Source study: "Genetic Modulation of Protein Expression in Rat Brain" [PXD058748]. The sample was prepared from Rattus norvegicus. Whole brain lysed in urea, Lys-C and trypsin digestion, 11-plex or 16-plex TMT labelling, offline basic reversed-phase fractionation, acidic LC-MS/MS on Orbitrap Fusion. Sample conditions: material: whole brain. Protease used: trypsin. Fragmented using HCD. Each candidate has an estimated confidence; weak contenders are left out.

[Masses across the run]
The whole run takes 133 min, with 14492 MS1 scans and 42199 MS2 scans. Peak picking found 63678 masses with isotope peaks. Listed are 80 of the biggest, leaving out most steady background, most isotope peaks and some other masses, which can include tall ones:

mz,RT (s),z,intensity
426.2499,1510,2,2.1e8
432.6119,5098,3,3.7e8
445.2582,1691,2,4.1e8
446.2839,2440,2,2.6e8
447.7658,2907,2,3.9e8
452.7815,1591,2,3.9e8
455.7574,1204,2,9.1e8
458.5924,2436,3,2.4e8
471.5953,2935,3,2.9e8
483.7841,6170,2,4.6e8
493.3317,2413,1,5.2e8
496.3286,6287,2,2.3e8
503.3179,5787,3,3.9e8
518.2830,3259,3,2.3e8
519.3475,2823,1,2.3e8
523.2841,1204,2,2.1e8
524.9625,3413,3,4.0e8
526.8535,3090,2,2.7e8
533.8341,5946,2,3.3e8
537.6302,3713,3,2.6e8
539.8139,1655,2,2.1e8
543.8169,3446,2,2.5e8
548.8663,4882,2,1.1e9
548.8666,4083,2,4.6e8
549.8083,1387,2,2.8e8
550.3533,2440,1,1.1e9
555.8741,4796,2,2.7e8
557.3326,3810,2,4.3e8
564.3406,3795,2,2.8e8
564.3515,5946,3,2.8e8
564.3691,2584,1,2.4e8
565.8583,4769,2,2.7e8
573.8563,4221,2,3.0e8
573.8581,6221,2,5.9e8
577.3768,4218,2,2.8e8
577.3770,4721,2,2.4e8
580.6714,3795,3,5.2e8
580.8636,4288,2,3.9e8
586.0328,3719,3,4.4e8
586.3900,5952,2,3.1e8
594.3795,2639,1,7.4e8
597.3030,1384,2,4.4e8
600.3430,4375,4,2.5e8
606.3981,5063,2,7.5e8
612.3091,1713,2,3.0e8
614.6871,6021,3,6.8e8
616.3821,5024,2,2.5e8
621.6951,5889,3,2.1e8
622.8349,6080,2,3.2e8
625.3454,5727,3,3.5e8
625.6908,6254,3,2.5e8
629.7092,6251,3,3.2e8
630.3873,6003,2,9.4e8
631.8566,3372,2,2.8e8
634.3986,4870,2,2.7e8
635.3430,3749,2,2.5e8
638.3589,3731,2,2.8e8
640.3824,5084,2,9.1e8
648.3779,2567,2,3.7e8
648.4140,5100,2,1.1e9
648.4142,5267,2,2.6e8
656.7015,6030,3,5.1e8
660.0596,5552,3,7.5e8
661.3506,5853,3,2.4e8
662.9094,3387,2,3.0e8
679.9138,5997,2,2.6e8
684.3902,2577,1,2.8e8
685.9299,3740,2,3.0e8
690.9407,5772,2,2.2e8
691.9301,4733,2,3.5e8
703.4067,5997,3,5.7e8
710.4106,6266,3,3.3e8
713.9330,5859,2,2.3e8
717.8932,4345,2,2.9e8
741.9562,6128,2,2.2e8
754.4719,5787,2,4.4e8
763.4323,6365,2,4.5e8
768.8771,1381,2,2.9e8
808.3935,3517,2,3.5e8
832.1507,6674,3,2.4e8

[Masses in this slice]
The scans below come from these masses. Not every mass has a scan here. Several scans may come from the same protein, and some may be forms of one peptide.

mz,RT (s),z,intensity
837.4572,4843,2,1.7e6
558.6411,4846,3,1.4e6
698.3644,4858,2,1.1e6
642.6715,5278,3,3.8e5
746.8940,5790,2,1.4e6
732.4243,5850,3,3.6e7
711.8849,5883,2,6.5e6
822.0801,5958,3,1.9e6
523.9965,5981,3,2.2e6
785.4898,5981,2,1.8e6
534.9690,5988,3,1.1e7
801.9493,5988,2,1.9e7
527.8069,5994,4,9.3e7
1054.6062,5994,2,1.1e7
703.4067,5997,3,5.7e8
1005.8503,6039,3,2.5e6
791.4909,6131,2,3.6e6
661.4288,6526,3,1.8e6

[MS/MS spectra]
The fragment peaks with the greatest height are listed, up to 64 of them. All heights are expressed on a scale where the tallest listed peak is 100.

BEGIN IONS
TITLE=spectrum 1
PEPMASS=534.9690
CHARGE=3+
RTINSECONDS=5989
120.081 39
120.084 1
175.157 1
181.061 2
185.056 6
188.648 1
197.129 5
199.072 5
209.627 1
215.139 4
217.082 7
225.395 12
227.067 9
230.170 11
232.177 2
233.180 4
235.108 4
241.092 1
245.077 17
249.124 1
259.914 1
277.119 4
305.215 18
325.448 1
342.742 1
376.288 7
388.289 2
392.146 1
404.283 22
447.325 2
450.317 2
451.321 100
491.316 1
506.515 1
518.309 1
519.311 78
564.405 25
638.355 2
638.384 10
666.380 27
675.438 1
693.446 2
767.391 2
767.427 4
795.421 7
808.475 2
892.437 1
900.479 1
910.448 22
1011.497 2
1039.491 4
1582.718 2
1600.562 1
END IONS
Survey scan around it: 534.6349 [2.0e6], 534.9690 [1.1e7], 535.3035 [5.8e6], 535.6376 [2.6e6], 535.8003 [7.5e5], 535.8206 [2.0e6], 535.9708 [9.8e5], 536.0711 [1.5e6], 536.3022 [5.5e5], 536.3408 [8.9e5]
Candidate peptides:
#1 (tmtpro)-VDFEDEIK(tmtpro) (confident)
Protein: WD repeat-containing protein 48 (Wdr48, A6I3Y0)
Identified fragments:
| m/z | ion |
|---|---|
| 451.321 | y1+ |
| 519.311 | b2+ |
| 120.081 | immonium F |
| 666.380 | b3+ |
| 564.405 | y2+ |
| 404.283 | b1+ |
| 910.448 | b5+ |
| 305.215 | whole tag |
| 245.077 | ED internal |
| 638.384 | a3+ |
| 227.067 | ED-H2O internal |
| 217.082 | ED-CO internal |
| 376.288 | a1+ |
| 795.421 | b4+ |
| 767.427 | a4+ |
| 1039.491 | b6+ |
| 277.119 | FE internal |
| 808.475 | y4+ |
| 693.446 | y3+ |
| 1011.497 | a6+ |
| 892.437 | b5-H2O+ |
| 392.146 | DFE internal |
| 491.316 | a2+ |
| 675.438 | y3-H2O+ |
| 249.124 | FE-CO internal |

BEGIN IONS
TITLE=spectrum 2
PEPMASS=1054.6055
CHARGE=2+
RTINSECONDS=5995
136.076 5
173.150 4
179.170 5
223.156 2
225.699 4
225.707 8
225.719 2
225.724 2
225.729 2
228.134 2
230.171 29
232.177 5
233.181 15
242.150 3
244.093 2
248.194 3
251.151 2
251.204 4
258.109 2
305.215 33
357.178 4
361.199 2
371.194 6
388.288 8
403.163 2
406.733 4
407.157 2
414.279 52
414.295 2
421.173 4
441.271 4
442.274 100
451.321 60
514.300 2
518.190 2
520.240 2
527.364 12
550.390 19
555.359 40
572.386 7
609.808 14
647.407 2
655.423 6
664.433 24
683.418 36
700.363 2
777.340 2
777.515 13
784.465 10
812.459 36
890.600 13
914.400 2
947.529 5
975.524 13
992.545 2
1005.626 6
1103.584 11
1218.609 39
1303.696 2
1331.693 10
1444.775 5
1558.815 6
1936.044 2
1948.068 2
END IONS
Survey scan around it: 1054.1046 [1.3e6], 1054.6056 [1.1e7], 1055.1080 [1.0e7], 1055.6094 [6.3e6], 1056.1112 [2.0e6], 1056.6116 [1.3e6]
Candidate peptides:
#1 (tmtpro)-HLQEYQDLLNVK(tmtpro) (confident)
Protein: Glial fibrillary acidic protein (Gfap, P47819)
Identified fragments:
| m/z | ion |
|---|---|
| 442.274 | b1+ |
| 451.321 | y1+ |
| 414.279 | a1+ |
| 555.359 | b2+ |
| 1218.609 | b7+ |
| 812.459 | b4+ |
| 683.418 | b3+ |
| 305.215 | whole tag |
| 664.433 | y3+ |
| 550.390 | y2+ |
| 609.808 | b7++ |
| 777.515 | y4+ |
| 890.600 | y5+ |
| 975.524 | b5+ |
| 527.364 | a2+ |
| 1103.584 | b6+ |
| 1331.693 | b8+ |
| 784.465 | a4+ |
| 655.423 | a3+ |
| 1005.626 | y6+ |
| 1558.815 | b10+ |
| 371.194 | LQE internal |
| 947.529 | a5+ |
| 136.076 | immonium Y |
| 1444.775 | b9+ |
| 421.173 | QEY internal |
| 357.178 | QDL internal |
| 242.150 | LQ internal |
| 407.157 | YQD internal |
| 244.093 | QD internal |
| 1303.696 | a8+ |
| 258.109 | QE internal |
| 228.134 | LN internal |
| 403.163 | QEY-H2O internal |
| 520.240 | YQDL internal |
| 647.407 | y3-NH3+ |

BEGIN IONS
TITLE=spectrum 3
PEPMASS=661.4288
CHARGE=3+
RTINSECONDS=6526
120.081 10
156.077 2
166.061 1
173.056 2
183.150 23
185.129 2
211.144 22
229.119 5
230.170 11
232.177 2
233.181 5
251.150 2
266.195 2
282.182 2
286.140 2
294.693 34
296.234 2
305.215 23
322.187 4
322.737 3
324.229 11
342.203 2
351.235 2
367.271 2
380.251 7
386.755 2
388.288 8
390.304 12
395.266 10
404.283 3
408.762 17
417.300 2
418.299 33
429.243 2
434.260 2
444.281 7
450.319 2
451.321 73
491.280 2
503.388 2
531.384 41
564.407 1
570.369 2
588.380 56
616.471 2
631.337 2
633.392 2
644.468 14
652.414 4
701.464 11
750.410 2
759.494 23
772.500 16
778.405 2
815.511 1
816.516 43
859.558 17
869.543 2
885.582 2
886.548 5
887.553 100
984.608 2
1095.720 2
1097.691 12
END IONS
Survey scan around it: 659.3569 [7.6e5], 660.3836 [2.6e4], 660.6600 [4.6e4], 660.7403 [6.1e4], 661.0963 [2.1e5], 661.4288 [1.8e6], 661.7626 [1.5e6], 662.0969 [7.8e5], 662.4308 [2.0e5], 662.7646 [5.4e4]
Candidate peptides:
#1 (tmtpro)-LLLDGAPLIAIHK(tmtpro) (confident)
Protein: Haloacid dehalogenase-like hydrolase domain-containing protein 2 (Hdhd2, Q6AYR6)
Identified fragments:
| m/z | ion |
|---|---|
| 887.553 | b6+ |
| 451.321 | y1+ |
| 588.380 | y2+ |
| 816.516 | b5+ |
| 531.384 | b2+ |
| 294.693 | y2++ |
| 418.299 | b1+ |
| 759.494 | b4+ |
| 183.150 | PL-CO internal |
| 305.215 | whole tag |
| 211.144 | PL internal |
| 859.558 | a6+ |
| 772.500 | y4+ |
| 644.468 | b3+ |
| 1097.691 | b8+ |
| 390.304 | a1+ |
| 324.229 | PLI internal |
| 701.464 | y3+ |
| 395.266 | APLI internal |
| 229.119 | LD internal |
| 322.187 | AIH internal |
| 185.129 | IA internal |
| 286.140 | LDG internal |
| 251.150 | IH internal |
| 282.182 | APL internal |
| 1095.720 | y7+ |
| 869.543 | b6-H2O+ |
| 173.056 | DG internal |
| 351.235 | y3++ |
| 342.203 | LLD internal |
| 570.369 | y2-H2O+ |
| 885.582 | y5+ |
| 503.388 | a2+ |
| 386.755 | y4++ |
| 984.608 | b7+ |
| 616.471 | a3+ |

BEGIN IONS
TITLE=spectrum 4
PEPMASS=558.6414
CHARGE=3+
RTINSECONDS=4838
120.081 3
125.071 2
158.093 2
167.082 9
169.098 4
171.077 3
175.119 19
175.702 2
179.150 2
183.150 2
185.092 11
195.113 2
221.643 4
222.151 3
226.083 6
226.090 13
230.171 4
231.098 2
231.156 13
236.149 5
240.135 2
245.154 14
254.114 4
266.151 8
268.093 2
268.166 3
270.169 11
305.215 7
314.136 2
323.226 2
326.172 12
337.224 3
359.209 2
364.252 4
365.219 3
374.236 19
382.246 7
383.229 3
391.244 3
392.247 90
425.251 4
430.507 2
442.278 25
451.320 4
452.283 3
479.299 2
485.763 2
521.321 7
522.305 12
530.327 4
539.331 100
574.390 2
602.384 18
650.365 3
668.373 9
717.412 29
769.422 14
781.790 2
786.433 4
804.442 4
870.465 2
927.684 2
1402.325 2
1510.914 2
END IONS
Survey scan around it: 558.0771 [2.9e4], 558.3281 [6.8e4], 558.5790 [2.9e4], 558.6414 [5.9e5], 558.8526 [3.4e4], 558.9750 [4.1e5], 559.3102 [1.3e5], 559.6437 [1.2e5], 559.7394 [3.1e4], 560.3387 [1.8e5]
Candidate peptides:
#1 (tmtpro)-SPLDSTTEPPAVR (confident)
Protein: SEC24 homolog C, COPII coat complex component (Sec24c, A0A0G2K626)
Identified fragments:
| m/z | ion |
|---|---|
| 539.331 | y5+ |
| 392.247 | b1+ |
| 717.412 | b4+ |
| 442.278 | y4+ |
| 175.119 | y1+ |
| 602.384 | b3+ |
| 769.422 | y7+ |
| 326.172 | PLD internal |
| 522.305 | y5-NH3+ |
| 270.169 | y5++ |
| 668.373 | y6+ |
| 266.151 | PPA internal |
| 305.215 | whole tag |
| 169.098 | PA internal |
| 221.643 | y4++ |
| 804.442 | b5+ |
| 786.433 | b5-H2O+ |
| 364.252 | a1+ |
| 425.251 | y4-NH3+ |
| 365.219 | PPAV internal |
| 650.365 | y6-H2O+ |
| 268.166 | PAV internal |
| 195.113 | PP internal |
| 158.093 | y1-NH3+ |
| 870.465 | y8+ |
| 574.390 | a3+ |
| 231.098 | TE internal |

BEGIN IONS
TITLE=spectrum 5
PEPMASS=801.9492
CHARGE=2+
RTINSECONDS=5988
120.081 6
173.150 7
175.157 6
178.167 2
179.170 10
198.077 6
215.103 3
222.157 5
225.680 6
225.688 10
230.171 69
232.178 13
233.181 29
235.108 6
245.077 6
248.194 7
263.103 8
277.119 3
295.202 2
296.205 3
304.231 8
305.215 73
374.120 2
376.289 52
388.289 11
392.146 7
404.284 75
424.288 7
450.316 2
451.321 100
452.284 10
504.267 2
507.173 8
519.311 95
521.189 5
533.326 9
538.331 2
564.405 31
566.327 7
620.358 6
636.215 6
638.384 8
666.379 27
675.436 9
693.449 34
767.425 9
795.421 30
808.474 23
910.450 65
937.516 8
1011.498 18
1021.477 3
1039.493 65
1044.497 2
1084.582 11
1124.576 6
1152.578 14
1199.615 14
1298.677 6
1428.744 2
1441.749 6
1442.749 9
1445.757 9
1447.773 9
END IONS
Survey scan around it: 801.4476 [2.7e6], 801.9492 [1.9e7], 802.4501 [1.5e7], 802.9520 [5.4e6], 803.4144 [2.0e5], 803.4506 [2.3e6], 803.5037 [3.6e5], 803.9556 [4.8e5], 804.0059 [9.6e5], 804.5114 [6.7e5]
Same neutral mass as scan 1, at another charge and at about the same time. The peaks in common include scan 1's b3+, b4+, b5+, b6+, y1+, y2+, y3+ and y4+.
Candidate peptides:
#1 (tmtpro)-VDFEDEIK(tmtpro) (confident)
Protein: WD repeat-containing protein 48 (Wdr48, A6I3Y0)
Identified fragments:
| m/z | ion |
|---|---|
| 451.321 | y1+ |
| 519.311 | b2+ |
| 404.284 | b1+ |
| 305.215 | whole tag |
| 1039.493 | b6+ |
| 910.450 | b5+ |
| 376.289 | a1+ |
| 693.449 | y3+ |
| 564.405 | y2+ |
| 795.421 | b4+ |
| 666.379 | b3+ |
| 808.474 | y4+ |
| 1011.498 | a6+ |
| 1152.578 | b7+ |
| 1199.615 | y7+ |
| 1084.582 | y6+ |
| 767.425 | a4+ |
| 675.436 | y3-H2O+ |
| 507.173 | DFED internal |
| 937.516 | y5+ |
| 638.384 | a3+ |
| 263.103 | DF internal |
| 392.146 | DFE internal |
| 245.077 | ED internal |
| 235.108 | DF-CO internal |
| 1124.576 | a7+ |
| 120.081 | immonium F |
| 521.189 | FEDE internal |
| 277.119 | FE internal |
| 1021.477 | b6-H2O+ |
| 374.120 | EDE internal |

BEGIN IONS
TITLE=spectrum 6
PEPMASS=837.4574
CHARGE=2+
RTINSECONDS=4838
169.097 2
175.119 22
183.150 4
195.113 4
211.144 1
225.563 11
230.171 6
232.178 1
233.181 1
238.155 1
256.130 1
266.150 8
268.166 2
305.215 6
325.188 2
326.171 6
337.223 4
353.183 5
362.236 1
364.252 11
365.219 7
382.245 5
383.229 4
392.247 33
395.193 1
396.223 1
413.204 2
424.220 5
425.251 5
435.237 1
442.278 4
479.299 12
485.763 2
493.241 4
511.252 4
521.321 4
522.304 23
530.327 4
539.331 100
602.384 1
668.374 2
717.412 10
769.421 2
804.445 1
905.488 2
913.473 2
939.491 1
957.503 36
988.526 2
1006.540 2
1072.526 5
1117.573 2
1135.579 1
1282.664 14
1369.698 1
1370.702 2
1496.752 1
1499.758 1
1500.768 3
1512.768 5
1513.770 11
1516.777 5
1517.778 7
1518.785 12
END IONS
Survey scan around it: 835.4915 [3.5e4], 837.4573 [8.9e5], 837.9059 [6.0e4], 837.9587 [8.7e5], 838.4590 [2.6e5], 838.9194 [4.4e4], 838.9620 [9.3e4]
The same neutral mass as scan 4, at another charge and at about the same time. The peaks in common include scan 4's b3+, b4+, b5+, y1+, y4+, y5+, y6+ and y7+.
Candidate peptides:
#1 (tmtpro)-SPLDSTTEPPAVR (confident)
Protein: SEC24 homolog C, COPII coat complex component (Sec24c, A0A0G2K626)
Identified fragments:
| m/z | ion |
|---|---|
| 539.331 | y5+ |
| 957.503 | y9+ |
| 392.247 | b1+ |
| 522.304 | y5-NH3+ |
| 175.119 | y1+ |
| 1282.664 | y12+ |
| 364.252 | a1+ |
| 717.412 | b4+ |
| 266.150 | PPA internal |
| 365.219 | PPAV internal |
| 326.171 | PLD internal |
| 305.215 | whole tag |
| 1072.526 | y10+ |
| 425.251 | y4-NH3+ |
| 195.113 | PP internal |
| 183.150 | PL-CO internal |
| 442.278 | y4+ |
| 169.097 | PA internal |
| 268.166 | PAV internal |
| 769.421 | y7+ |
| 1006.540 | b7+ |
| 905.488 | b6+ |
| 413.204 | PLDS internal |
| 988.526 | b7-H2O+ |
| 1117.573 | b8-H2O+ |
| 668.374 | y6+ |
| 939.491 | y9-H2O+ |
| 602.384 | b3+ |
| 211.144 | PL internal |
| 1135.579 | b8+ |
| 804.445 | b5+ |
| 395.193 | EPPA internal |

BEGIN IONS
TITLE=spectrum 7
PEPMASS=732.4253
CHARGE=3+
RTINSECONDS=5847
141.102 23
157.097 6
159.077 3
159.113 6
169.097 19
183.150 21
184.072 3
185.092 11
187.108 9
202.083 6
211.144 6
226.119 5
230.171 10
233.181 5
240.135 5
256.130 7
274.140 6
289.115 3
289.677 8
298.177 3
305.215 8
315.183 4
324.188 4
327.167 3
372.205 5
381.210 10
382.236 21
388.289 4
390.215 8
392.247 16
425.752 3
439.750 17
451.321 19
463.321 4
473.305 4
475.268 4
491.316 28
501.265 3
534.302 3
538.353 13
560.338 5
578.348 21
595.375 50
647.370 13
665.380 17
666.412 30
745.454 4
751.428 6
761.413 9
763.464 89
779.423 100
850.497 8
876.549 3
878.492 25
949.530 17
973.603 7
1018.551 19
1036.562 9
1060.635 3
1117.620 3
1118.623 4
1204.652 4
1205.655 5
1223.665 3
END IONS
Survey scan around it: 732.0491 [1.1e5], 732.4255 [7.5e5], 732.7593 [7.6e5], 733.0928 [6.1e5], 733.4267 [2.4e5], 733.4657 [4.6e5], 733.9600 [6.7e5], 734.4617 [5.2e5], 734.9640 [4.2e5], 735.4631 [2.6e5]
Candidate peptides:
#1 (tmtpro)-SVSSNVASVSPIPAGSK(tmtpro) (confident)
Protein: Cytoplasmic dynein 1 light intermediate chain 1 (Dync1li1, Q9QXU8)
Identified fragments:
| m/z | ion |
|---|---|
| 779.423 | b5+ |
| 763.464 | y5+ |
| 595.375 | y3+ |
| 666.412 | y4+ |
| 491.316 | b2+ |
| 878.492 | b6+ |
| 141.102 | PA-CO internal |
| 183.150 | PI-CO internal |
| 578.348 | b3+ |
| 382.236 | y5++ |
| 1018.551 | b8-H2O+ |
| 451.321 | y1+ |
| 169.097 | PA internal |
| 665.380 | b4+ |
| 949.530 | b7+ |
| 392.247 | b1+ |
| 538.353 | y2+ |
| 647.370 | b4-H2O+ |
| 185.092 | SP internal |
| 1036.562 | b8+ |
| 187.108 | VS internal |
| 761.413 | b5-H2O+ |
| 305.215 | whole tag |
| 850.497 | a6+ |
| 289.677 | y3-NH3++ |
| 256.130 | VSS-H2O internal |
| 973.603 | y7+ |
| 751.428 | a5+ |
| 157.097 | SP-CO internal |
| 202.083 | SN internal |
| 211.144 | PI internal |
| 274.140 | VSS internal |
| 159.113 | VS-CO internal |
| 226.119 | PAG internal |
| 560.338 | b3-H2O+ |
| 1205.655 | b10-H2O+ M+1 |
| 745.454 | y5-H2O+ |
| 1118.623 | b9-H2O+ M+1 |
| 1204.652 | b10-H2O+ |
| 473.305 | b2-H2O+ |
| 463.321 | a2+ |
| 159.077 | AS internal |
| 1117.620 | b9-H2O+ |
| 298.177 | SPI internal |
| 876.549 | y6+ |
| 1060.635 | y8+ |
| 184.072 | SN-H2O internal |
| 289.115 | SSN internal |

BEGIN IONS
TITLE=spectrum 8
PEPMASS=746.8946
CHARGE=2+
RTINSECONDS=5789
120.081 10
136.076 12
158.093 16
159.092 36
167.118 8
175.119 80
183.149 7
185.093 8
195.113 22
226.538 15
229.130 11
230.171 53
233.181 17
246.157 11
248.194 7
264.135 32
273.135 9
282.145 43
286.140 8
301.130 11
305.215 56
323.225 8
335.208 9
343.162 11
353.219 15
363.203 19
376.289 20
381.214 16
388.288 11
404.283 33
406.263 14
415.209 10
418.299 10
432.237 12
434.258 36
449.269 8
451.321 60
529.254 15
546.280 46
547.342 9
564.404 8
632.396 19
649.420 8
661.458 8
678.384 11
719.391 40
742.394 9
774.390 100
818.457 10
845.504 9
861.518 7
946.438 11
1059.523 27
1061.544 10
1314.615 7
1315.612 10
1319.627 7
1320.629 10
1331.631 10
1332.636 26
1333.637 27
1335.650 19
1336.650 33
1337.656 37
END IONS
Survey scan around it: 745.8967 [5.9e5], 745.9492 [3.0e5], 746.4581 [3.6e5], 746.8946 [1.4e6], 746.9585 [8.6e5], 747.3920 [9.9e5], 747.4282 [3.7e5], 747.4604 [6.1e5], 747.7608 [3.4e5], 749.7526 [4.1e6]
Candidate peptides:
#1 (tmtpro)-EIGDVENWAR (confident)
Protein: Biogenesis of lysosome-related organelles complex 1 subunit 1 (Bloc1s1, D3ZKU7)
Identified fragments:
| m/z | ion |
|---|---|
| 774.390 | y6+ |
| 175.119 | y1+ |
| 305.215 | whole tag |
| 546.280 | y4+ |
| 719.391 | b4+ |
| 159.092 | immonium W |
| 434.258 | b1+ |
| 1059.523 | y9+ |
| 158.093 | y1-NH3+ |
| 529.254 | y4-NH3+ |
| 406.263 | a1+ |
| 432.237 | y3+ |
| 343.162 | VEN internal |
| 246.157 | y2+ |
| 229.130 | y2-NH3+ |
| 946.438 | y8+ |
| 1061.544 | b7+ |
| 415.209 | y3-NH3+ |
| 818.457 | b5+ |
| 547.342 | b2+ |
| 286.140 | IGD internal |

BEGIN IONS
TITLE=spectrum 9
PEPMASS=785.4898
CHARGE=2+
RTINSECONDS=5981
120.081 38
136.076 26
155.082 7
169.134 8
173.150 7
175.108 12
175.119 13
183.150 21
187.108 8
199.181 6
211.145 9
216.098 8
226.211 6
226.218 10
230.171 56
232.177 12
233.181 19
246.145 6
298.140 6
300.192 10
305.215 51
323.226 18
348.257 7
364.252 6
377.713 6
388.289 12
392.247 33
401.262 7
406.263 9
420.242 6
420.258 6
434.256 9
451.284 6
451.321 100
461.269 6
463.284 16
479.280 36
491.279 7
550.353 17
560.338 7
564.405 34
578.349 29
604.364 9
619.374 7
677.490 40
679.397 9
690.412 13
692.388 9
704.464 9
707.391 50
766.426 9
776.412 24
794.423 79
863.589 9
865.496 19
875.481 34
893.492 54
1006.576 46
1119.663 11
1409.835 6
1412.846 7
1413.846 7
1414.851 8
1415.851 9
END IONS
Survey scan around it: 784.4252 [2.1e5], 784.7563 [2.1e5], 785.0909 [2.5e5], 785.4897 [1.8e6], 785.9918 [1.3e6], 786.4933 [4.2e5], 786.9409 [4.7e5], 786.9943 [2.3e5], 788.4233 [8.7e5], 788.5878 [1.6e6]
Candidate peptides:
#1 (tmtpro)-SSVESVLIK(tmtpro) (confident)
Protein: SMCR8-C9orf72 complex subunit (Smcr8, D3ZJR6)
Identified fragments:
| m/z | ion |
|---|---|
| 451.321 | y1+ |
| 794.423 | b5+ |
| 893.492 | b6+ |
| 305.215 | whole tag |
| 707.391 | b4+ |
| 1006.576 | b7+ |
| 677.490 | y3+ |
| 479.280 | b2+ |
| 564.405 | y2+ |
| 875.481 | b6-H2O+ |
| 392.247 | b1+ |
| 578.349 | b3+ |
| 776.412 | b5-H2O+ |
| 865.496 | a6+ |
| 550.353 | a3+ |
| 1119.663 | b8+ |
| 300.192 | SVL internal |
| 679.397 | a4+ |
| 863.589 | y5+ |
| 766.426 | a5+ |
| 187.108 | SV internal |
| 560.338 | b3-H2O+ |
| 461.269 | b2-H2O+ |
| 364.252 | a1+ |
| 451.284 | a2+ |

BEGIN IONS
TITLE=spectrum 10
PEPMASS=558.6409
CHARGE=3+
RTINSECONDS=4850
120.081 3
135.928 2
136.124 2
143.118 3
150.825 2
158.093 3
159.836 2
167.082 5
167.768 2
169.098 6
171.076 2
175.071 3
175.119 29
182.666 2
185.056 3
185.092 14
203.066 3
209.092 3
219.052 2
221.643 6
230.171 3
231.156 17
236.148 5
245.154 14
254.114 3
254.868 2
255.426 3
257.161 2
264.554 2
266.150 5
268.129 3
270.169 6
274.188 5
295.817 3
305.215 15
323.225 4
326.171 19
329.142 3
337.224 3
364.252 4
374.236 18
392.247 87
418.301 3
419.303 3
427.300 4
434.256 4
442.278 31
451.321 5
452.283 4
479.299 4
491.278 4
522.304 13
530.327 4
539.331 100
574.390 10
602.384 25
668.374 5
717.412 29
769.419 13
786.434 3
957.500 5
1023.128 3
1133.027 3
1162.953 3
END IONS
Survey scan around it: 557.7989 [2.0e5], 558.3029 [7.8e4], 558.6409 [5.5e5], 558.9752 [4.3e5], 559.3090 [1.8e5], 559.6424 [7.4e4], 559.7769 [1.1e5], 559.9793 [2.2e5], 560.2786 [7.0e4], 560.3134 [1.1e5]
Same neutral mass as scan 6, in a different charge state and at about the same time. The peaks in common include scan 6's b3+, b4+, y1+, y4+, y5+, y6+, y7+ and y9+.
Candidate peptides:
#1 (tmtpro)-SPLDSTTEPPAVR (confident)
Protein: SEC24 homolog C, COPII coat complex component (Sec24c, A0A0G2K626)
Identified fragments:
| m/z | ion |
|---|---|
| 539.331 | y5+ |
| 392.247 | b1+ |
| 442.278 | y4+ |
| 175.119 | y1+ |
| 717.412 | b4+ |
| 602.384 | b3+ |
| 326.171 | PLD internal |
| 305.215 | whole tag |
| 522.304 | y5-NH3+ |
| 769.419 | y7+ |
| 574.390 | a3+ |
| 169.098 | PA internal |
| 221.643 | y4++ |
| 270.169 | y5++ |
| 266.150 | PPA internal |
| 957.500 | y9+ |
| 274.188 | y2+ |
| 668.374 | y6+ |
| 364.252 | a1+ |
| 175.071 | DS-CO internal |
| 786.434 | b5-H2O+ |
| 185.056 | DS-H2O internal |
| 203.066 | DS internal |
| 158.093 | y1-NH3+ |
| 257.161 | y2-NH3+ |

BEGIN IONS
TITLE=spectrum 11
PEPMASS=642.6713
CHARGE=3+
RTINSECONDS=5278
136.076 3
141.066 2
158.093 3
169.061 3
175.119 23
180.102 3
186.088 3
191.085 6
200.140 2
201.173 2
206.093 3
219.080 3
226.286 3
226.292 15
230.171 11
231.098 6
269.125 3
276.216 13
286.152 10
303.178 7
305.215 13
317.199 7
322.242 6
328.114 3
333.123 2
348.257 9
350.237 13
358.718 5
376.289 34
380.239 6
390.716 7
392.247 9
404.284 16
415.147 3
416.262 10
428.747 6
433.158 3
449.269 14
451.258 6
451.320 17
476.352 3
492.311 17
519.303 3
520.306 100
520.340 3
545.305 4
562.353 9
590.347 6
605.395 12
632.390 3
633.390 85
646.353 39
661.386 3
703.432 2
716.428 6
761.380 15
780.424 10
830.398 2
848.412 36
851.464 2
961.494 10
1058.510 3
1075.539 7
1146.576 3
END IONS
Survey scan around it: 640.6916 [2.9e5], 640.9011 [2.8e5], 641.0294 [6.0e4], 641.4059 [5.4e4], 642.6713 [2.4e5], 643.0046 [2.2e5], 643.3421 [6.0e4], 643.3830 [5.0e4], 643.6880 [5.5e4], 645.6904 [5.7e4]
Candidate peptides:
#1 (tmtpro)-SGAIM(ox)ANLSDTEIQR (confident)
Protein: Liprin-alpha-3 (Ppfia3, Q91Z79)
Identified fragments:
| m/z | ion |
|---|---|
| 520.306 | b3+ |
| 633.390 | b4+ |
| 646.353 | y5+ |
| 848.412 | y7+ |
| 175.119 | y1+ |
| 492.311 | a3+ |
| 761.380 | y6+ |
| 449.269 | b2+ |
| 305.215 | whole tag |
| 605.395 | a4+ |
| 780.424 | b5+ |
| 286.152 | y2-NH3+ |
| 416.262 | y3+ |
| 961.494 | y8+ |
| 392.247 | b1+ |
| 1075.539 | y9+ |
| 303.178 | y2+ |
| 716.428 | b5-CH4SO+ |
| 231.098 | TE internal |
| 191.085 | M(ox)A-CO internal |
| 545.305 | y4+ |
| 186.088 | AN internal |
| 158.093 | y1-NH3+ |
| 219.080 | M(ox)A internal |
| 1146.576 | y10+ |
| 433.158 | SDTE internal |
| 1058.510 | y9-NH3+ |
| 851.464 | b6+ |
| 830.398 | y7-H2O+ |
| 333.123 | M(ox)AN internal |

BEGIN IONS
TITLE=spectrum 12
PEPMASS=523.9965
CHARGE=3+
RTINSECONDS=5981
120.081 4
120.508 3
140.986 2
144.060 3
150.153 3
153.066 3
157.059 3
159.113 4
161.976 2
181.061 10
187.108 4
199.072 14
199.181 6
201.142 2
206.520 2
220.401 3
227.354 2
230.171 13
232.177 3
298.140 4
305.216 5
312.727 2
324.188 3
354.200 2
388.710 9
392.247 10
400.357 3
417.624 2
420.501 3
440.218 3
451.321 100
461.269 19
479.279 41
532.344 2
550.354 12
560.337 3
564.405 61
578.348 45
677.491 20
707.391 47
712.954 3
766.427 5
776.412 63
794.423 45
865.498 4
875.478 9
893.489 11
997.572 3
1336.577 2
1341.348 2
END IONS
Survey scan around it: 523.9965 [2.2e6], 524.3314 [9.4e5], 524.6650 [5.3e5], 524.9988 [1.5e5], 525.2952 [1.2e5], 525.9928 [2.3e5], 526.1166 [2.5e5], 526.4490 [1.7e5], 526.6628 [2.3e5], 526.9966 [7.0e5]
Same neutral mass as scan 9, in a different charge state and at about the same time. Recurring here: that scan's b2+, b3+, b4+, b5+, b6+, y1+, y2+ and y3+.
Candidate peptides:
#1 (tmtpro)-SSVESVLIK(tmtpro) (confident)
Protein: SMCR8-C9orf72 complex subunit (Smcr8, D3ZJR6)
Identified fragments:
| m/z | ion |
|---|---|
| 451.321 | y1+ |
| 776.412 | b5-H2O+ |
| 564.405 | y2+ |
| 707.391 | b4+ |
| 794.423 | b5+ |
| 578.348 | b3+ |
| 479.279 | b2+ |
| 677.491 | y3+ |
| 461.269 | b2-H2O+ |
| 550.354 | a3+ |
| 893.489 | b6+ |
| 392.247 | b1+ |
| 875.478 | b6-H2O+ |
| 766.427 | a5+ |
| 305.216 | whole tag |
| 187.108 | SV internal |
| 159.113 | SV-CO internal |
| 865.498 | a6+ |
| 560.337 | b3-H2O+ |

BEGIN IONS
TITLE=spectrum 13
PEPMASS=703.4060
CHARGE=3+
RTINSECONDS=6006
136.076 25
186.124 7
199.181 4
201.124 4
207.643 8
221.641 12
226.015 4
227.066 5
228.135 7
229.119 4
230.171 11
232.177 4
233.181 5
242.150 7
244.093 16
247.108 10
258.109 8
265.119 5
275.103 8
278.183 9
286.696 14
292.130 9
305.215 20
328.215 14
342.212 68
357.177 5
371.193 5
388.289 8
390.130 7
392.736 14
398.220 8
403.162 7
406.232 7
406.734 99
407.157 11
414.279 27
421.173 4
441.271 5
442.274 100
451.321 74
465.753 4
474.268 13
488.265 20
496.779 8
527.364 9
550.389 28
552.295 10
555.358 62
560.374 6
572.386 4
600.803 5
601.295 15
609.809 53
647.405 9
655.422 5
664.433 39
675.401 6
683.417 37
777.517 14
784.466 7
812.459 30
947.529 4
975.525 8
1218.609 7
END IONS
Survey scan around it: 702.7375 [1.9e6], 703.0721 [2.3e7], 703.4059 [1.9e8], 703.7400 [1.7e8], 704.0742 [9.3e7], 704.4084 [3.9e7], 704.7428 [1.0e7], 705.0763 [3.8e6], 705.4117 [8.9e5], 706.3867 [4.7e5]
Same neutral mass as scan 2, at another charge and at about the same time. Recurring here: scan 2's b4+, b5+, b7+, b7++, y1+, y2+, y3+ and y4+.
Candidate peptides:
#1 (tmtpro)-HLQEYQDLLNVK(tmtpro) (confident)
Protein: Glial fibrillary acidic protein (Gfap, P47819)
Identified fragments:
| m/z | ion |
|---|---|
| 442.274 | b1+ |
| 406.734 | b4++ |
| 451.321 | y1+ |
| 342.212 | b3++ |
| 555.358 | b2+ |
| 609.809 | b7++ |
| 664.433 | y3+ |
| 683.417 | b3+ |
| 812.459 | b4+ |
| 550.389 | y2+ |
| 414.279 | a1+ |
| 136.076 | immonium Y |
| 488.265 | b5++ |
| 305.215 | whole tag |
| 244.093 | QD internal |
| 601.295 | b7-NH3++ |
| 777.517 | y4+ |
| 221.641 | b1++ |
| 407.157 | YQD internal |
| 552.295 | b6++ |
| 527.364 | a2+ |
| 647.405 | y3-NH3+ |
| 292.130 | YQ internal |
| 278.183 | b2++ |
| 975.525 | b5+ |
| 258.109 | QE internal |
| 398.220 | b4-NH3++ |
| 242.150 | LQ internal |
| 403.162 | QEY-H2O internal |
| 784.466 | a4+ |
| 228.135 | LN internal |
| 1218.609 | b7+ |
| 357.177 | QDL internal |
| 655.422 | a3+ |
| 600.803 | b7-H2O++ |
| 371.193 | LQE internal |
| 947.529 | a5+ |
| 201.124 | DL-CO internal |
| 421.173 | QEY internal |
| 229.119 | DL internal |

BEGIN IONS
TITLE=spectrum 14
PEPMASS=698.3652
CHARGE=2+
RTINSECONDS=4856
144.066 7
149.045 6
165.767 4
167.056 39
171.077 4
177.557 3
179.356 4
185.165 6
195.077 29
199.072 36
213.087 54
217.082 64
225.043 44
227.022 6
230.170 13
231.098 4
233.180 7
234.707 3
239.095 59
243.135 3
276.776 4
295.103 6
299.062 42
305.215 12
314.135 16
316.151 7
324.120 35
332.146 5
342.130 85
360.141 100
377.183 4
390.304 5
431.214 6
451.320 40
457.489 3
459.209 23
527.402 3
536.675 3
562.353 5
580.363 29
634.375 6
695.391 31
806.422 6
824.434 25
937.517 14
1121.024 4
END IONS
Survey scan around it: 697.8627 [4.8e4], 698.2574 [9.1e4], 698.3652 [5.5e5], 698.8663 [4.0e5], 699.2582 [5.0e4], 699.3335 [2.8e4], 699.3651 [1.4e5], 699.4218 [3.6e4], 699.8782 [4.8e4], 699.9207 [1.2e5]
Candidate peptides:
#1 (ac)-TSEVIEDEK(tmtpro) (confident)
Protein: N-terminal Xaa-Pro-Lys N-methyltransferase 1 (Ntmt1, Q5BJX0)
Identified fragments:
| m/z | ion |
|---|---|
| 360.141 | b3+ |
| 342.130 | b3-H2O+ |
| 217.082 | SE internal |
| 213.087 | b2-H2O+ |
| 451.320 | y1+ |
| 199.072 | SE-H2O internal |
| 695.391 | y3+ |
| 580.363 | y2+ |
| 824.434 | y4+ |
| 459.209 | b4+ |
| 937.517 | y5+ |
| 305.215 | whole tag |
| 316.151 | SEV internal |
| 144.066 | b1+ |
| 806.422 | y4-H2O+ |
| 431.214 | a4+ |
| 562.353 | y2-H2O+ |
| 332.146 | a3+ |
| 231.098 | b2+ |
| 243.135 | IE internal |

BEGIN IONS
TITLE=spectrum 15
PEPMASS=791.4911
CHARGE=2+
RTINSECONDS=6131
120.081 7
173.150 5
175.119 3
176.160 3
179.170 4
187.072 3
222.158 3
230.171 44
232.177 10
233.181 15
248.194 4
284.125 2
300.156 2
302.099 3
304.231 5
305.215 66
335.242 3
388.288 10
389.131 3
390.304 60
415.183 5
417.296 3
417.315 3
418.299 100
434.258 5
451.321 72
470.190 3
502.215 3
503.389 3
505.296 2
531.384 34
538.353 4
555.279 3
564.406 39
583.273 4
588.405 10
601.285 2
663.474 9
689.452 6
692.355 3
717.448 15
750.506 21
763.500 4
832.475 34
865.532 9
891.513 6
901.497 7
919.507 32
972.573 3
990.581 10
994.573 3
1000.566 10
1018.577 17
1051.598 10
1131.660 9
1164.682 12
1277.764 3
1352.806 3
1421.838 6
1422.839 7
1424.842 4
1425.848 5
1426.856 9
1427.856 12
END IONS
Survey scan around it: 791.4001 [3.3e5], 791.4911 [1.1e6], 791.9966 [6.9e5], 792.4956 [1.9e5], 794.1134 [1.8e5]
Candidate peptides:
#1 (tmtpro)-ILGEDSVLK(tmtpro) (confident)
Protein: ATP-binding cassette sub-family D member 2 (Abcd2, Q9QY44)
Identified fragments:
| m/z | ion |
|---|---|
| 418.299 | b1+ |
| 451.321 | y1+ |
| 305.215 | whole tag |
| 390.304 | a1+ |
| 564.406 | y2+ |
| 531.384 | b2+ |
| 832.475 | b5+ |
| 919.507 | b6+ |
| 750.506 | y4+ |
| 1018.577 | b7+ |
| 717.448 | b4+ |
| 1164.682 | y8+ |
| 990.581 | a7+ |
| 1000.566 | b7-H2O+ |
| 1051.598 | y7+ |
| 588.405 | b3+ |
| 865.532 | y5+ |
| 663.474 | y3+ |
| 1131.660 | b8+ |
| 901.497 | b6-H2O+ |
| 891.513 | a6+ |
| 689.452 | a4+ |
| 415.183 | LGED internal |
| 994.573 | y6+ |
| 503.389 | a2+ |
| 187.072 | GE internal |
| 389.131 | GEDS internal |
| 302.099 | GED internal |
| 300.156 | LGE internal |

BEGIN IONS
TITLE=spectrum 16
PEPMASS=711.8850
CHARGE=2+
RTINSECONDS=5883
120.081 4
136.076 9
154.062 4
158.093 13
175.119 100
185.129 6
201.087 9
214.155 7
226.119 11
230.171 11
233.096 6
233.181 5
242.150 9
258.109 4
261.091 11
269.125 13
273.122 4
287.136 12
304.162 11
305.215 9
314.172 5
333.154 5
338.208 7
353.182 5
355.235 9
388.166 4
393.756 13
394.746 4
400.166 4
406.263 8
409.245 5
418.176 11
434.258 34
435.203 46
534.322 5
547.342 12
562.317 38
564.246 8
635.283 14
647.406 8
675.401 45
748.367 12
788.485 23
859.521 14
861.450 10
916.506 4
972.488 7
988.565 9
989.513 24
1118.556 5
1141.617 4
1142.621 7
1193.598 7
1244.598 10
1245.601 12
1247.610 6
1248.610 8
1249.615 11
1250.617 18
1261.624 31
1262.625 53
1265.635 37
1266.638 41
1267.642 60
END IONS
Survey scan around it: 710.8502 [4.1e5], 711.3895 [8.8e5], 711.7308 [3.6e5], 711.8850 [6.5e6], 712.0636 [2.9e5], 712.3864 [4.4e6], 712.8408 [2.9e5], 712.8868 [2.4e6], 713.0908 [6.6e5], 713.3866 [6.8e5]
Candidate peptides:
#1 (tmtpro)-EQLLAEMER (confident)
Protein: Liprin-alpha-3 (Ppfia3, Q91Z79)
Identified fragments:
| m/z | ion |
|---|---|
| 175.119 | y1+ |
| 435.203 | y3+ |
| 675.401 | b3+ |
| 562.317 | b2+ |
| 434.258 | b1+ |
| 989.513 | y8+ |
| 788.485 | b4+ |
| 859.521 | b5+ |
| 635.283 | y5+ |
| 158.093 | y1-NH3+ |
| 287.136 | y2-NH3+ |
| 748.367 | y6+ |
| 261.091 | EM internal |
| 418.176 | y3-NH3+ |
| 304.162 | y2+ |
| 861.450 | y7+ |
| 355.235 | QLL internal |
| 242.150 | QL internal |
| 201.087 | AE internal |
| 988.565 | b6+ |
| 305.215 | whole tag |
| 564.246 | y4+ |
| 406.263 | a1+ |
| 647.406 | a3+ |
| 214.155 | QL-CO internal |
| 972.488 | y8-NH3+ |
| 233.096 | EM-CO internal |
| 185.129 | LA internal |
| 314.172 | LAE internal |
| 534.322 | a2+ |

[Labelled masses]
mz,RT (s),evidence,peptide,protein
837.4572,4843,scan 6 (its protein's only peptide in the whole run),(tmtpro)-SPLDSTTEPPAVR,Sec24c (rests on one peptide)
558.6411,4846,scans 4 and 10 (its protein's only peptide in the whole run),(tmtpro)-SPLDSTTEPPAVR,Sec24c (rests on one peptide)
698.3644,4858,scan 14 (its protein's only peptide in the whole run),(ac)-TSEVIEDEK(tmtpro),Ntmt1 (rests on one peptide)
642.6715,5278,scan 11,(tmtpro)-SGAIM(ox)ANLSDTEIQR,Ppfia3
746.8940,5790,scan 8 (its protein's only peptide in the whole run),(tmtpro)-EIGDVENWAR,Bloc1s1 (rests on one peptide)
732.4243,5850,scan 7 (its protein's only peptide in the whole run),(tmtpro)-SVSSNVASVSPIPAGSK(tmtpro),Dync1li1 (rests on one peptide)
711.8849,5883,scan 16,(tmtpro)-EQLLAEMER,Ppfia3
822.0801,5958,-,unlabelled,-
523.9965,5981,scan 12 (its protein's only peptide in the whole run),(tmtpro)-SSVESVLIK(tmtpro),Smcr8 (rests on one peptide)
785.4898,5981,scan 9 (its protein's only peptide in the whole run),(tmtpro)-SSVESVLIK(tmtpro),Smcr8 (rests on one peptide)
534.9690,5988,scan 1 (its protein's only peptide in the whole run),(tmtpro)-VDFEDEIK(tmtpro),Wdr48 (rests on one peptide)
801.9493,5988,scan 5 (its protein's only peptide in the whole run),(tmtpro)-VDFEDEIK(tmtpro),Wdr48 (rests on one peptide)
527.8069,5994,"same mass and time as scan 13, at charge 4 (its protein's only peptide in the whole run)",(tmtpro)-HLQEYQDLLNVK(tmtpro),Gfap (rests on one peptide)
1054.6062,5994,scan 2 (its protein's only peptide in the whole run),(tmtpro)-HLQEYQDLLNVK(tmtpro),Gfap (rests on one peptide)
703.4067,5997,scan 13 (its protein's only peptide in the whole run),(tmtpro)-HLQEYQDLLNVK(tmtpro),Gfap (rests on one peptide)
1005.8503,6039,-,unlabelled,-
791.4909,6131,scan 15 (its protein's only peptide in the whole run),(tmtpro)-ILGEDSVLK(tmtpro),Abcd2 (rests on one peptide)
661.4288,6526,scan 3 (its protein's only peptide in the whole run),(tmtpro)-LLLDGAPLIAIHK(tmtpro),Hdhd2 (rests on one peptide)

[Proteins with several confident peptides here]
- Scans 11 and 16: 2 peptides of Liprin-alpha-3 (Ppfia3, Q91Z79). These scans cover residues 481-489 and 865-879 of its 1192 residues.